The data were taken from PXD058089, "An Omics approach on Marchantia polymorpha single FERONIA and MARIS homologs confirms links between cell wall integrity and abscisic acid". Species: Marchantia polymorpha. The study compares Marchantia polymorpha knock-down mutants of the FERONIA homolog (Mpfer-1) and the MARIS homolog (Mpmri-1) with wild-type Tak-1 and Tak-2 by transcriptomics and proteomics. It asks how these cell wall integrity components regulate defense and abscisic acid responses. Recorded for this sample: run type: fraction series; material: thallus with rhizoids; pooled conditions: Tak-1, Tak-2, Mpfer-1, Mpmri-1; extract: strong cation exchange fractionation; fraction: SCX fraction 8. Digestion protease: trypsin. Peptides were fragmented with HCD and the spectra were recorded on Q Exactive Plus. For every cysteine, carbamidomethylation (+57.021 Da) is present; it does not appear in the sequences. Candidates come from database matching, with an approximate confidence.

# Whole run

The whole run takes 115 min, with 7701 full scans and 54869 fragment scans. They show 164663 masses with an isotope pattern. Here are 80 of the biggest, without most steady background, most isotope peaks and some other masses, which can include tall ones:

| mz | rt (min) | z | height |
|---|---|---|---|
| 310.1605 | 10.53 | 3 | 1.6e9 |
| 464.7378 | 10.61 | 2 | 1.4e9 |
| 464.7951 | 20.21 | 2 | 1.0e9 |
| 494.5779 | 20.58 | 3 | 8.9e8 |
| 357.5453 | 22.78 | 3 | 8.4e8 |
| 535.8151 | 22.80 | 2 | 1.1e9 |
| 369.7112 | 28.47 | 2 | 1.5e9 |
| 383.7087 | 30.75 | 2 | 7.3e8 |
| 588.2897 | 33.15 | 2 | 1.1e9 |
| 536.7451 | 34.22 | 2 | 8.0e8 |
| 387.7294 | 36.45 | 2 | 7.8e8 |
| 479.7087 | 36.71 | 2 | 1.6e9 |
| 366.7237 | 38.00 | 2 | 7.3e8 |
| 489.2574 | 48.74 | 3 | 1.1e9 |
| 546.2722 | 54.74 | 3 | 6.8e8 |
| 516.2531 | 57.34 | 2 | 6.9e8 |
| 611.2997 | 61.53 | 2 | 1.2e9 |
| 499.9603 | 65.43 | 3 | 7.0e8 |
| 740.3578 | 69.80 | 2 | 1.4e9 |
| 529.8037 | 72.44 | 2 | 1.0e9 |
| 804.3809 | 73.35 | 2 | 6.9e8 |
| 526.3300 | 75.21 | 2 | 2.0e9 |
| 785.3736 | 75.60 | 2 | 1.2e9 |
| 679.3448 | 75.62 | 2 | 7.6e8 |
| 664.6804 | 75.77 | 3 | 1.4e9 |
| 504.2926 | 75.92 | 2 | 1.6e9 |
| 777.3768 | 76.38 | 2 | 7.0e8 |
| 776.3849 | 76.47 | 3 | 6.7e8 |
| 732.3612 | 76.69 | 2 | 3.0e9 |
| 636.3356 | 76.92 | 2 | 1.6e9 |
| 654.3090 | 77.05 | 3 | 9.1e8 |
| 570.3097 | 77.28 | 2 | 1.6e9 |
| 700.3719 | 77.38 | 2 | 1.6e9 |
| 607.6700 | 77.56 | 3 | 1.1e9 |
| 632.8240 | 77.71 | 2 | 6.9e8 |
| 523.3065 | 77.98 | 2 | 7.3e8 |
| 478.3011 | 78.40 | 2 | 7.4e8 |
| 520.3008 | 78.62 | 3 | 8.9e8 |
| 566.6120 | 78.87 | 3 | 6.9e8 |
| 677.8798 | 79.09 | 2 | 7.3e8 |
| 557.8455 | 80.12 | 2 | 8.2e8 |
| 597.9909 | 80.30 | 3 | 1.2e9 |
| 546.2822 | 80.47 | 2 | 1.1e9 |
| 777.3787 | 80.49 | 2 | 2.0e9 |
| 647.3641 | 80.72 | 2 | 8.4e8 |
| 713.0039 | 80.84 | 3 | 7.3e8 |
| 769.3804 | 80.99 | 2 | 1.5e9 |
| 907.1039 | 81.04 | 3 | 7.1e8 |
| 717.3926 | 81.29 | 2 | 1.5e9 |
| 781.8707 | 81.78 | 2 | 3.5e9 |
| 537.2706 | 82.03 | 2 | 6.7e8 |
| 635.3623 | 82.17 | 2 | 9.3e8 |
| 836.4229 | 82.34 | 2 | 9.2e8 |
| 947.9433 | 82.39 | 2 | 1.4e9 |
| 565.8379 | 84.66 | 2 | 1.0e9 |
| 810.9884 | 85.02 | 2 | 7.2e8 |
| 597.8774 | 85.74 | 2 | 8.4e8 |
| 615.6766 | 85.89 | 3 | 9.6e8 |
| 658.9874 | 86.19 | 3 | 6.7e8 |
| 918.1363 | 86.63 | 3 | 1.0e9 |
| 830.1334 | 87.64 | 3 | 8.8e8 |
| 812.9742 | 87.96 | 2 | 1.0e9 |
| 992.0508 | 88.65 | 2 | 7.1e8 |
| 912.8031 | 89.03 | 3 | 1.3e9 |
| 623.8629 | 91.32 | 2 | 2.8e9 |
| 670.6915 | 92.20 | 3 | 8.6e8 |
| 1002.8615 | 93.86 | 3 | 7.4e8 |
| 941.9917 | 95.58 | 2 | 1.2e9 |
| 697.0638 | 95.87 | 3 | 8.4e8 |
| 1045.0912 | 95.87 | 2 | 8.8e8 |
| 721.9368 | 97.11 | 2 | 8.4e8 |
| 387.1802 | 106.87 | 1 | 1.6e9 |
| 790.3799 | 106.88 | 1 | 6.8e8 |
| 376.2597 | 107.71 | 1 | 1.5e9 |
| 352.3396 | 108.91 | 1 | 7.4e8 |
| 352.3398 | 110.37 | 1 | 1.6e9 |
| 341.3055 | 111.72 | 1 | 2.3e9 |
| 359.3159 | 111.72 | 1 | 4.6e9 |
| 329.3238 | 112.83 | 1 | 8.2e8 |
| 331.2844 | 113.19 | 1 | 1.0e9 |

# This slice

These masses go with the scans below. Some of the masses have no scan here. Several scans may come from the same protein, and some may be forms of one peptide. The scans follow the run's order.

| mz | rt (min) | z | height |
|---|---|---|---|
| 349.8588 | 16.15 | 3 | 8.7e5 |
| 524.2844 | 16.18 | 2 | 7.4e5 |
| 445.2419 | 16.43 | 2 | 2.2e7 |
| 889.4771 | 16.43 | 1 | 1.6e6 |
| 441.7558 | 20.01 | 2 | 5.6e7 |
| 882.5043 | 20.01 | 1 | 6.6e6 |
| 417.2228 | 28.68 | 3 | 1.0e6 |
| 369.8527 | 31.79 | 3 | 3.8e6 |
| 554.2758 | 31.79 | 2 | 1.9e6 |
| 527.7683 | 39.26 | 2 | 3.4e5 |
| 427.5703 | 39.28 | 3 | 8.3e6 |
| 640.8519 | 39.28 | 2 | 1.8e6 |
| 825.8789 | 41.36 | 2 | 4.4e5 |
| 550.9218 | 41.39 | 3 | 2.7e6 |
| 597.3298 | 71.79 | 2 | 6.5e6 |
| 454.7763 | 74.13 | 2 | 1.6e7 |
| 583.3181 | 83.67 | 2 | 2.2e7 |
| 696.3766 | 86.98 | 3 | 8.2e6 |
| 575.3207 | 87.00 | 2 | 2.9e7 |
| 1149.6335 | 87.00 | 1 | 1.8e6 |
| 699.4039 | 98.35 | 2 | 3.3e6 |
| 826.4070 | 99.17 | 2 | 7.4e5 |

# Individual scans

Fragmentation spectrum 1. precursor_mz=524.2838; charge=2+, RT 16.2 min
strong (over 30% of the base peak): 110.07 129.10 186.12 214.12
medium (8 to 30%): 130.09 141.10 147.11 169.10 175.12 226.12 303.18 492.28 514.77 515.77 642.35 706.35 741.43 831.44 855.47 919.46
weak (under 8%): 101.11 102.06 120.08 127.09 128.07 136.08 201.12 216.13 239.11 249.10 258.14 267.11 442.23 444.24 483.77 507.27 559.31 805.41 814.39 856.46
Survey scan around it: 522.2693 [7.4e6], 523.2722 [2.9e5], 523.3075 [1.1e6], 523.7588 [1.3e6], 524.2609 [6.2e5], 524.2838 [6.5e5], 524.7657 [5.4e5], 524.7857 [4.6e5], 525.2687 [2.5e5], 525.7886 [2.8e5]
Fragment ions: 492.28 -> prec-64(2+); 175.12 -> y1; 919.46 -> y8; 855.47 -> y8-64; 515.77 -> prec-17(2+); 226.12 -> b2-17; 706.35 -> y6; 642.35 -> y6-64; 805.41 -> y7; 102.06 -> immonium E; 559.31 -> y5; 101.11 -> a1
Peptide matches:
1. KNVM(ox)AIAER, probability 90%

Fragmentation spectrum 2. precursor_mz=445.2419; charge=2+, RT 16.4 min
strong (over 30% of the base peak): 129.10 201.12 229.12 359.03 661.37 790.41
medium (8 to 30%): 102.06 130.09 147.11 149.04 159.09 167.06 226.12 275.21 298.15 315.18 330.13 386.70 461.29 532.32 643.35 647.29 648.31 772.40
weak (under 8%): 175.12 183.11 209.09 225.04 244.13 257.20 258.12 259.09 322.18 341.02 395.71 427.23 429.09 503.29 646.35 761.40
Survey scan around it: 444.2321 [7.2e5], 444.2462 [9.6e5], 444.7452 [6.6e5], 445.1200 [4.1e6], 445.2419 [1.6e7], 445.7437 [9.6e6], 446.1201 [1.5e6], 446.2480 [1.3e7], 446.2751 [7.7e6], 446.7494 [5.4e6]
Fragment ions: 129.10 -> y1-18; 201.12 -> a2; 790.41 -> y6; 661.37 -> y5; 229.12 -> b2; 275.21 -> y2; 159.09 -> immonium W; 532.32 -> y4; 386.70 -> y6-18(2+); 147.11 -> y1; 315.18 -> internal WK; 461.29 -> y3; 772.40 -> y6-18; 130.09 -> y1-17; 102.06 -> immonium E; 643.35 -> y5-18; 330.13 -> internal EEA; 395.71 -> y6(2+); 322.18 -> y5-18(2+); 257.20 -> y2-18; 258.12 -> internal AW; 259.09 -> internal EE
Peptide matches:
1. VEEAWKK, probability 99%

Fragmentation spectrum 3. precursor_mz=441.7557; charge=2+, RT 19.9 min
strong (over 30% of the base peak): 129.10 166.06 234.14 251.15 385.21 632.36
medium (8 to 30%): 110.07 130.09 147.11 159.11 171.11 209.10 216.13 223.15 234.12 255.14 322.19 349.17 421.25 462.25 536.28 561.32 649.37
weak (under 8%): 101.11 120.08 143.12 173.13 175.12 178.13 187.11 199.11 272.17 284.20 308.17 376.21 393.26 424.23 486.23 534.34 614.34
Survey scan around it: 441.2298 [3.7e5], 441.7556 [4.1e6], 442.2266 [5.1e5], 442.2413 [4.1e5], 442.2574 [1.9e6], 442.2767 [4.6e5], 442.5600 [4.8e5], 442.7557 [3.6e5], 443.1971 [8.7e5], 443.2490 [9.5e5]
Fragment ions: 234.14 -> y2; 251.15 -> b2; 632.36 -> y6; 385.21 -> y7(2+); 129.10 -> y1-18; 322.19 -> b3; 110.07 -> immonium H; 223.15 -> a2; 147.11 -> y1; 349.17 -> y3; 216.13 -> y2-18; 421.25 -> b4; 462.25 -> y4; 209.10 -> internal HA; 649.37 -> b6; 130.09 -> y1-17; 561.32 -> y5; 171.11 -> internal AV; 308.17 -> y6-17(2+); 143.12 -> internal AV-28; 376.21 -> y7-18(2+); 393.26 -> a4; 534.34 -> b5; 101.11 -> immonium K; 284.20 -> internal AVI
Peptide matches:
1. LHAVIDSK, probability 99%

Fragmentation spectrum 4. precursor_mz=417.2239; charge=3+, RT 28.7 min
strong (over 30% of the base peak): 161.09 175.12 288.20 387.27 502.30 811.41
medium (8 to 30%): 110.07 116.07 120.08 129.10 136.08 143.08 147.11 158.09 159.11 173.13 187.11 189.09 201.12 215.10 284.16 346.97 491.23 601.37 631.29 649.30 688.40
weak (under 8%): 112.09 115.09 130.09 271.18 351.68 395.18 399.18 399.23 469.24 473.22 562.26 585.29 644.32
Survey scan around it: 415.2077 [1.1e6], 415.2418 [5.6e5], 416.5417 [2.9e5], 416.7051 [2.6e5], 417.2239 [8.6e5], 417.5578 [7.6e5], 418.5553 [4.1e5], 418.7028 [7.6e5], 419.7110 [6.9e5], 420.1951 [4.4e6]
Fragment ions: 502.30 -> y4; 175.12 -> y1; 288.20 -> y2; 387.27 -> y3; 688.40 -> y6; 159.11 -> internal SV-28; 631.29 -> b6-18; 649.30 -> b6; 601.37 -> y5; 158.09 -> y1-17; 187.11 -> internal SV; 491.23 -> b4; 215.10 -> internal VD; 473.22 -> b4-18; 112.09 -> immonium R-17; 271.18 -> y2-17; 562.26 -> b5
Peptide matches:
1. KM(ox)QSASVDVIR, probability 99%

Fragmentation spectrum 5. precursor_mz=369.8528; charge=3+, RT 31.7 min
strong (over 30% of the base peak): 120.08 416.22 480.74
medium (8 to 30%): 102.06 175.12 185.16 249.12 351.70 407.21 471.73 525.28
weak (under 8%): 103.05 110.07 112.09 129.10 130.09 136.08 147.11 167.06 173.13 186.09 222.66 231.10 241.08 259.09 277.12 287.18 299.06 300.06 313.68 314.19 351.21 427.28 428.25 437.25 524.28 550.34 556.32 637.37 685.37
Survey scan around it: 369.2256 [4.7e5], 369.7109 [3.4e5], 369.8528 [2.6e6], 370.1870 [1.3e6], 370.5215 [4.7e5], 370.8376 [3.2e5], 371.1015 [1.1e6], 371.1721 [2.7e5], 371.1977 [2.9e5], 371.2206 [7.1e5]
Fragment ions: 120.08 -> immonium F; 480.74 -> y7(2+); 416.22 -> y6(2+); 175.12 -> y1; 471.73 -> y7-18(2+); 249.12 -> a2; 407.21 -> y6-18(2+); 351.70 -> y5(2+); 102.06 -> immonium E; 222.66 -> y3(2+); 287.18 -> y4(2+); 241.08 -> internal EE-18; 112.09 -> immonium R-17; 314.19 -> y2-17; 685.37 -> y5-17; 556.32 -> y4-17; 427.28 -> y3-17; 231.10 -> internal EE-28; 277.12 -> b2; 259.09 -> internal EE
Peptide matches:
1. FEEEELRR, probability 99%

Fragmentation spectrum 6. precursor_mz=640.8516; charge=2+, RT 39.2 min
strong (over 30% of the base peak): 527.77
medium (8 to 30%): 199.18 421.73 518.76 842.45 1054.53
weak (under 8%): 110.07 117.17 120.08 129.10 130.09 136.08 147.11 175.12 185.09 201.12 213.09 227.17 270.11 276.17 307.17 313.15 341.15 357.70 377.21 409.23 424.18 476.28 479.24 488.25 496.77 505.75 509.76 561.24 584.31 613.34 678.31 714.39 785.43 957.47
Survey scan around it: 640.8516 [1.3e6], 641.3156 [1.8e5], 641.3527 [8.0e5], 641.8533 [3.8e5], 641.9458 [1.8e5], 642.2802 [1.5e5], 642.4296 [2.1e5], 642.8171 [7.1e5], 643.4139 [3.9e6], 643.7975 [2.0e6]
Fragment ions: 527.77 -> y10(2+); 1054.53 -> y10; 199.18 -> a2; 421.73 -> y8(2+); 518.76 -> y10-18(2+); 842.45 -> y8; 479.24 -> y9(2+); 957.47 -> y9; 613.34 -> y5; 714.39 -> y6; 227.17 -> b2; 377.21 -> y3; 175.12 -> y1; 213.09 -> internal PD; 476.28 -> y4; 341.15 -> internal PDGA; 185.09 -> internal PD-28; 110.07 -> immonium H; 584.31 -> y11(2+); 270.11 -> internal PDG; 785.43 -> y7; 276.17 -> y2; 357.70 -> y6(2+); 201.12 -> internal VT
Peptide matches:
1. LIPDGATHVTTR, probability 99%

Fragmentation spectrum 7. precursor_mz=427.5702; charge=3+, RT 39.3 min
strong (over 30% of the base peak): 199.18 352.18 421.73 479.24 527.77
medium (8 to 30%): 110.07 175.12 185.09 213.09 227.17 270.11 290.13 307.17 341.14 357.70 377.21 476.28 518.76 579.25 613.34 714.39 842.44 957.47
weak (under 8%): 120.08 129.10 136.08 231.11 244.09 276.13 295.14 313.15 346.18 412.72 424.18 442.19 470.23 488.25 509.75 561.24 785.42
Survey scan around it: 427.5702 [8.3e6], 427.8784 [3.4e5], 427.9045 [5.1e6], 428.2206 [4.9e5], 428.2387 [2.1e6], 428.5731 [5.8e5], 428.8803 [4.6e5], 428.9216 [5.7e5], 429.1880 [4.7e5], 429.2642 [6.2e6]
The same neutral mass as scan 6, at another charge and at about the same time. Recurring here: that scan's y6, y6(2+), y7, y8, y8(2+), y9, y9(2+) and y10(2+).
Fragment ions: 199.18 -> a2; 527.77 -> y10(2+); 352.18 -> y10(3+); 479.24 -> y9(2+); 421.73 -> y8(2+); 476.28 -> y4; 377.21 -> y3; 957.47 -> y9; 714.39 -> y6; 613.34 -> y5; 842.44 -> y8; 227.17 -> b2; 213.09 -> internal PD; 185.09 -> internal PD-28; 518.76 -> y10-18(2+); 270.11 -> internal PDG; 175.12 -> y1; 110.07 -> immonium H; 307.17 -> y5(2+); 357.70 -> y6(2+); 341.14 -> internal PDGA; 579.25 -> internal PDGATH; 412.72 -> y8-18(2+); 470.23 -> y9-18(2+); 785.42 -> y7; 244.09 -> internal DGA; 442.19 -> internal PDGAT
Peptide matches:
1. LIPDGATHVTTR, probability 99%

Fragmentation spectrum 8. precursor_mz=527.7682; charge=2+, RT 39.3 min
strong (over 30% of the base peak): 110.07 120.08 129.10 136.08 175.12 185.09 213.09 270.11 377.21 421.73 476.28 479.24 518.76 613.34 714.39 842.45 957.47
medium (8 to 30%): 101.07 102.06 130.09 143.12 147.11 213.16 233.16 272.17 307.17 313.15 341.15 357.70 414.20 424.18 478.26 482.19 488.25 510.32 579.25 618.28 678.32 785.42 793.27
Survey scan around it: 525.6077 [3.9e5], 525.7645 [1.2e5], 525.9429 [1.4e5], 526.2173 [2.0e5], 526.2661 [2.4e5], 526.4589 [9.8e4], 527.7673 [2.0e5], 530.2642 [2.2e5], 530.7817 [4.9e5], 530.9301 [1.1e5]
Against scan 6, the neutral mass is about 226.17 Da lighter. The two peak together, so the shorter may have broken off the longer in the ion source. The peaks in common include scan 6's y5, y6, y6(2+), y7, y8, y8(2+), y9 and y9(2+).
Fragment ions: 842.45 -> y8; 957.47 -> y9; 421.73 -> y8(2+); 714.39 -> y6; 377.21 -> y3; 613.34 -> y5; 175.12 -> y1; 518.76 -> prec-18(2+); 479.24 -> y9(2+); 476.28 -> y4; 213.09 -> b2; 185.09 -> a2; 110.07 -> immonium H; 270.11 -> b3; 341.15 -> b4; 307.17 -> y5(2+); 579.25 -> b6; 785.42 -> y7; 313.15 -> a4; 357.70 -> y6(2+); 424.18 -> b5-18; 678.32 -> b7
Peptide matches:
1. PDGATHVTTR, probability 99%

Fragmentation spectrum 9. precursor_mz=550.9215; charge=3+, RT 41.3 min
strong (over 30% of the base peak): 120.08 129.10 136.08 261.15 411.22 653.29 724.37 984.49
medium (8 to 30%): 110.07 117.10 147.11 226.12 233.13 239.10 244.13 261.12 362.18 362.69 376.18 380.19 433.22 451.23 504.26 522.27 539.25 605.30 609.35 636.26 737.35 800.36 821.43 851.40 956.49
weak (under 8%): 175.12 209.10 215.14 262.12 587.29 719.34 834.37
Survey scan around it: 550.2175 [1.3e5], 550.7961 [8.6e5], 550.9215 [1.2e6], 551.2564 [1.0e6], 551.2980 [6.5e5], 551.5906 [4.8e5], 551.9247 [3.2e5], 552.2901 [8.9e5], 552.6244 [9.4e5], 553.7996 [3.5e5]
Fragment ions: 120.08 -> immonium F; 136.08 -> immonium Y; 129.10 -> y1-18; 653.29 -> y5; 261.15 -> y2; 539.25 -> y4; 110.07 -> immonium H; 851.40 -> b8; 504.26 -> b5-18; 261.12 -> y4-18(2+); 522.27 -> b5; 380.19 -> b3; 376.18 -> y3; 433.22 -> b4-18; 605.30 -> b6-18; 636.26 -> y5-17; 147.11 -> y1; 362.18 -> b3-18; 451.23 -> b4; 800.36 -> y6; 737.35 -> b7; 226.12 -> b4(2+); 244.13 -> y2-17; 719.34 -> b7-18; 262.12 -> internal NF; 834.37 -> b8-17; 209.10 -> internal HA; 215.14 -> a2
Peptide matches:
1. ELHAATNNFNYDNK, probability 99%

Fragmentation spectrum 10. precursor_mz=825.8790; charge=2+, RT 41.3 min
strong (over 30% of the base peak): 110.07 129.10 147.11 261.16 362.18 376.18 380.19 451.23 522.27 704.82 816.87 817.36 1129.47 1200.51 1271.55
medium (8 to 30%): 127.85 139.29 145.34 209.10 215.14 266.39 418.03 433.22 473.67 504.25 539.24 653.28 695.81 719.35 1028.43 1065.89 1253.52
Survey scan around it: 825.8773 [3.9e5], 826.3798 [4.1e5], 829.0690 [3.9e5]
The same neutral mass as scan 9, in a different charge state and at about the same time. The peaks in common include scan 9's b3, b4, b5, y1, y2, y3, y4 and y5.
Fragment ions: 380.19 -> b3; 704.82 -> y12(2+); 816.87 -> prec-18(2+); 110.07 -> immonium H; 261.16 -> y2; 1200.51 -> y10; 1271.55 -> y11; 129.10 -> y1-18; 362.18 -> b3-18; 451.23 -> b4; 1129.47 -> y9; 522.27 -> b5; 817.36 -> prec-17(2+); 376.18 -> y3; 147.11 -> y1; 209.10 -> internal HA; 539.24 -> y4; 653.28 -> y5; 719.35 -> b7-18; 1028.43 -> y8; 504.25 -> b5-18; 433.22 -> b4-18; 215.14 -> a2; 695.81 -> b12(2+)
Peptide matches:
1. ELHAATNNFNYDNK, probability 99%

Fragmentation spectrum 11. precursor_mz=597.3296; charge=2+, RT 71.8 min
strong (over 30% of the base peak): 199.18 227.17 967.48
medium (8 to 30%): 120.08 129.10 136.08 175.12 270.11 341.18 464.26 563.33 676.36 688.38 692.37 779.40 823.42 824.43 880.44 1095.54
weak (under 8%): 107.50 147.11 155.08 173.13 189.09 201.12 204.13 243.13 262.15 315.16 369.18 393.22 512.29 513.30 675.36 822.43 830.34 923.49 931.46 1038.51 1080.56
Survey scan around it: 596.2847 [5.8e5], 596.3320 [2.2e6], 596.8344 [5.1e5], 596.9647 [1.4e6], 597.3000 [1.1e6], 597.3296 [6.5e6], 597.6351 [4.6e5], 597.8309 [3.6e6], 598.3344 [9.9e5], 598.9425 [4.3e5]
Fragment ions: 967.48 -> y9; 199.18 -> a2; 227.17 -> b2; 779.40 -> y7; 880.44 -> y8; 563.33 -> y5; 175.12 -> y1; 464.26 -> y4; 692.37 -> y6; 120.08 -> immonium F; 173.13 -> internal LS-28; 201.12 -> internal LS; 1080.56 -> y10; 189.09 -> internal ST; 393.22 -> y3
Peptide matches:
1. LLSTSEVAAFR, probability 99%

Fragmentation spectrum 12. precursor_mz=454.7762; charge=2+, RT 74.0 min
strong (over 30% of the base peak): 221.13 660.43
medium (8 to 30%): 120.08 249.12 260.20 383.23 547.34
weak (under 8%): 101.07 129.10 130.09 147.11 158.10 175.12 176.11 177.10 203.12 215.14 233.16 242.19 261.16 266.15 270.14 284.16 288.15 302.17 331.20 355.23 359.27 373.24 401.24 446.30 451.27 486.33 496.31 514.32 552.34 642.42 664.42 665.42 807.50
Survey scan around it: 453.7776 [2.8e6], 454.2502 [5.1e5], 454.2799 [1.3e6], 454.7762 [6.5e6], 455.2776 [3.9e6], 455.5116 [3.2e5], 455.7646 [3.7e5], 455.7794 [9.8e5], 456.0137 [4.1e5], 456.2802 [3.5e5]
Fragment ions: 221.13 -> a2; 660.43 -> y6; 547.34 -> y5; 249.12 -> b2; 120.08 -> immonium F; 260.20 -> y2; 401.24 -> internal LTSV; 147.11 -> y1; 446.30 -> y4; 284.16 -> internal LTS-18; 807.50 -> y7; 215.14 -> y4-17(2+); 288.15 -> internal TSV; 129.10 -> y1-18; 233.16 -> internal FL-28; 642.42 -> y6-18; 130.09 -> y1-17; 270.14 -> internal TSV-18; 359.27 -> y3; 302.17 -> internal LTS; 261.16 -> internal FL; 242.19 -> y2-18
Peptide matches:
1. TFLTSVIK, probability 99%

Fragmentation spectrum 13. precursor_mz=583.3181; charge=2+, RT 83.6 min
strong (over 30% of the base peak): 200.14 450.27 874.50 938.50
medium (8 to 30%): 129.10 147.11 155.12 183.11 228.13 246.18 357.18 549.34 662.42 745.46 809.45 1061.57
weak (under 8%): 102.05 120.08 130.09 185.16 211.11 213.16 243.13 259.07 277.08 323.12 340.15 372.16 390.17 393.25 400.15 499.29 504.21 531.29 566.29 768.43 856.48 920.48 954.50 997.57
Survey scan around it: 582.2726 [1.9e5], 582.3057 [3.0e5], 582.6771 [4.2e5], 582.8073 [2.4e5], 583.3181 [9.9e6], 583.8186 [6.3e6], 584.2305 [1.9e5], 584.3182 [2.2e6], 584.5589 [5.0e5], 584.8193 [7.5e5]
Fragment ions: 200.14 -> a2; 938.50 -> y8; 450.27 -> y4; 874.50 -> y8-64; 228.13 -> b2; 809.45 -> y7; 549.34 -> y5; 147.11 -> y1; 662.42 -> y6; 745.46 -> y7-64; 129.10 -> y1-18; 246.18 -> y2; 357.18 -> b3; 372.16 -> internal LEM(ox)-18; 185.16 -> internal LV-28; 130.09 -> y1-17; 211.11 -> b2-17; 102.05 -> immonium E; 277.08 -> internal EM(ox); 120.08 -> immonium F; 259.07 -> internal EM(ox)-18; 390.17 -> internal LEM(ox); 504.21 -> b4; 393.25 -> y3; 340.15 -> b3-17; 243.13 -> internal LE; 213.16 -> internal LV
Peptide matches:
1. NLEM(ox)LVGFVK, probability 99%

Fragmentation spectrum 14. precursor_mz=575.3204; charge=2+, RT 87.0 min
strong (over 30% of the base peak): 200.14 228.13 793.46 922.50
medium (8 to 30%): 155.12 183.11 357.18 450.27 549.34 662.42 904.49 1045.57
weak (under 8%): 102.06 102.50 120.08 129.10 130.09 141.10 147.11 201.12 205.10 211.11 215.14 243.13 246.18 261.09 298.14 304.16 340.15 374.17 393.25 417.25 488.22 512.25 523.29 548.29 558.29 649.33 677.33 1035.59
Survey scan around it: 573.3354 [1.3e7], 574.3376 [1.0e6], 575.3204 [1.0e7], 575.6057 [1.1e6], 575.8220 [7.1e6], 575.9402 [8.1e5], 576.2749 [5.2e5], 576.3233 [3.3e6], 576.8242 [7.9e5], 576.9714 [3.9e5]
Relative to scan 13, this peptide measures about 16.00 Da lighter. Recurring here: scan 13's b2, b3, y1, y2, y3, y4, y5 and y6. Moved by the same mass: scan 13's b4 to 488.22, y7 to 793.46, y8 to 922.50.
Fragment ions: 200.14 -> a2; 922.50 -> y8; 228.13 -> b2; 793.46 -> y7; 450.27 -> y4; 662.42 -> y6; 549.34 -> y5; 357.18 -> b3; 904.49 -> y8-18; 246.18 -> y2; 211.11 -> b2-17; 147.11 -> y1; 304.16 -> internal VGF; 102.06 -> immonium E; 129.10 -> y1-18; 243.13 -> internal LE; 393.25 -> y3; 374.17 -> internal LEM; 120.08 -> immonium F; 340.15 -> b3-17; 215.14 -> internal LE-28; 130.09 -> y1-17; 261.09 -> internal EM; 488.22 -> b4; 417.25 -> internal LVGF; 1035.59 -> y9; 205.10 -> internal GF
Peptide matches:
1. NLEMLVGFVK, probability 99%

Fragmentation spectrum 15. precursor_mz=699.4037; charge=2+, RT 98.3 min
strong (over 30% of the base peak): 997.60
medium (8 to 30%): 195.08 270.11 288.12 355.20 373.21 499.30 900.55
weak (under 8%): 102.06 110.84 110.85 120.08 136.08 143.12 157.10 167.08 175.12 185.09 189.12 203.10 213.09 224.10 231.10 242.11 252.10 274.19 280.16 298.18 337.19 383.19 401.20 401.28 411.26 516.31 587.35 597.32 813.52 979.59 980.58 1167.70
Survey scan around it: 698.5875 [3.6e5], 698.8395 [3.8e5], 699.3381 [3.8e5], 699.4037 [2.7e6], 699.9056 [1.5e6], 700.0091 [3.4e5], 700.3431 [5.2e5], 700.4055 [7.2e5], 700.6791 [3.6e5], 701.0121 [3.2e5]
Fragment ions: 997.60 -> y9; 288.12 -> b3; 499.30 -> y9(2+); 270.11 -> b3-18; 373.21 -> a4; 900.55 -> y8; 355.20 -> internal GLPS; 587.35 -> y5; 813.52 -> y7; 175.12 -> y1; 185.09 -> internal PS; 401.28 -> y3; 213.09 -> b2-18; 1167.70 -> y11; 231.10 -> b2; 280.16 -> internal LPS-18; 298.18 -> internal LPS; 401.20 -> b4; 203.10 -> a2; 383.19 -> b4-18; 979.59 -> y9-18; 516.31 -> y4; 157.10 -> internal PS-28; 102.06 -> a1; 167.08 -> internal PS-18; 411.26 -> internal LPSI; 597.32 -> internal PSILAD; 980.58 -> y9-17
Peptide matches:
1. ETGLPSILADILR, probability 99%

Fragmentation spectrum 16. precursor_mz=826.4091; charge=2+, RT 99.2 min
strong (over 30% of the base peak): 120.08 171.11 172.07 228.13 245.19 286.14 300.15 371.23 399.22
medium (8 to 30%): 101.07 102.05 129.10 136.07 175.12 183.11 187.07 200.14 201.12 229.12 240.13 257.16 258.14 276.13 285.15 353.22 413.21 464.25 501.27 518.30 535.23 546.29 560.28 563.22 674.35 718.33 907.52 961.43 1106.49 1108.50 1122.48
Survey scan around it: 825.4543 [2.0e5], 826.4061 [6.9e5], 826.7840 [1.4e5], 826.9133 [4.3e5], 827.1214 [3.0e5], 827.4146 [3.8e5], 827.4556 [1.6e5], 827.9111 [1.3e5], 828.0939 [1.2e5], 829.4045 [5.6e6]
Fragment ions: 300.15 -> b3; 120.08 -> immonium F; 245.19 -> y2; 171.11 -> b2; 399.22 -> b4; 371.23 -> a4; 286.14 -> internal GEV; 285.15 -> internal GNL; 674.35 -> y6-17; 961.43 -> b9; 102.05 -> immonium E; 101.07 -> immonium Q; 546.29 -> b5; 413.21 -> internal QGNL; 718.33 -> b7; 1108.50 -> b10; 518.30 -> a5
Peptide matches:
1. LGEVFGDGWFQGNLI, probability 95%

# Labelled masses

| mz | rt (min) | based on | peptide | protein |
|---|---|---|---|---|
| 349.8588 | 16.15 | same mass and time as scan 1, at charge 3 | KNVM(ox)AIAER | Uncharacterized protein (A0AAF6BNH7) |
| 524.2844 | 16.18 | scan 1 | KNVM(ox)AIAER | Uncharacterized protein (A0AAF6BNH7) |
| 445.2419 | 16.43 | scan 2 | VEEAWKK | Enoyl reductase (ER) domain-containing protein (A0AAF6AS94) |
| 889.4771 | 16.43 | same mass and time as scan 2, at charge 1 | VEEAWKK | Enoyl reductase (ER) domain-containing protein (A0AAF6AS94) |
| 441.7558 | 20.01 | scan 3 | LHAVIDSK | Enoyl reductase (ER) domain-containing protein (A0AAF6AS94) |
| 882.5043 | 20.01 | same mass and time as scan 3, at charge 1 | LHAVIDSK | Enoyl reductase (ER) domain-containing protein (A0AAF6AS94) |
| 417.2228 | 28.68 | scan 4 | KM(ox)QSASVDVIR | Uncharacterized protein (A0AAF6BNH7) |
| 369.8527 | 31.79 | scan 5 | FEEEELRR | Protein kinase domain-containing protein (A0A176W4D7) |
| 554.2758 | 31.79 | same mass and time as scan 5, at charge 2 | FEEEELRR | Protein kinase domain-containing protein (A0A176W4D7) |
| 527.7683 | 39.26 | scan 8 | PDGATHVTTR | Protein kinase domain-containing protein (A0A176W4D7) |
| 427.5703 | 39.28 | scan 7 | LIPDGATHVTTR | Protein kinase domain-containing protein (A0A176W4D7) |
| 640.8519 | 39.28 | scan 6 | LIPDGATHVTTR | Protein kinase domain-containing protein (A0A176W4D7) |
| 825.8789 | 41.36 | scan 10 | ELHAATNNFNYDNK | Protein kinase domain-containing protein (A0A176W4D7) |
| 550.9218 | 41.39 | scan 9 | ELHAATNNFNYDNK | Protein kinase domain-containing protein (A0A176W4D7) |
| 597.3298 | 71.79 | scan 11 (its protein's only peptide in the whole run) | LLSTSEVAAFR | AMP-activated protein kinase glycogen-binding domain-containing protein (A0AAF6BVP9) (rests on one peptide) |
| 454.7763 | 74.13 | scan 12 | TFLTSVIK | Enoyl reductase (ER) domain-containing protein (A0AAF6AS94) |
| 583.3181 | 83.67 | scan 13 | NLEM(ox)LVGFVK | Enoyl reductase (ER) domain-containing protein (A0AAF6AS94) |
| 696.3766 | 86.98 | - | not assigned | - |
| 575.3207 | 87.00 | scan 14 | NLEMLVGFVK | Enoyl reductase (ER) domain-containing protein (A0AAF6AS94) |
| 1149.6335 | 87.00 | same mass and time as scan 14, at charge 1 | NLEMLVGFVK | Enoyl reductase (ER) domain-containing protein (A0AAF6AS94) |
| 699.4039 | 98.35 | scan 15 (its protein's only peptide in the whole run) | ETGLPSILADILR | Uncharacterized protein (A0A176VRW4) (rests on one peptide) |
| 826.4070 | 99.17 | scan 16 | LGEVFGDGWFQGNLI | Uncharacterized protein (A0AAF6BNH7) |

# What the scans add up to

- Scans 1, 4 and 16: 3 peptides of Uncharacterized protein (Mp_6g04580, A0AAF6BNH7). These scans cover residues 54-64, 307-315 and 345-359 of its 359 residues.
- Scans 2, 3, 12, 13 and 14: 4 peptides of Enoyl reductase (ER) domain-containing protein (Mp_1g20380, A0AAF6AS94). These scans cover residues 254-261, 281-290, 294-301 and 307-313 of its 330 residues.
- Scans 5, 6, 7, 8, 9 and 10: 4 peptides of Protein kinase domain-containing protein (AXG93_3857s1110, A0A176W4D7). These scans cover residues 55-68, 213-224 and 301-308 of its 413 residues.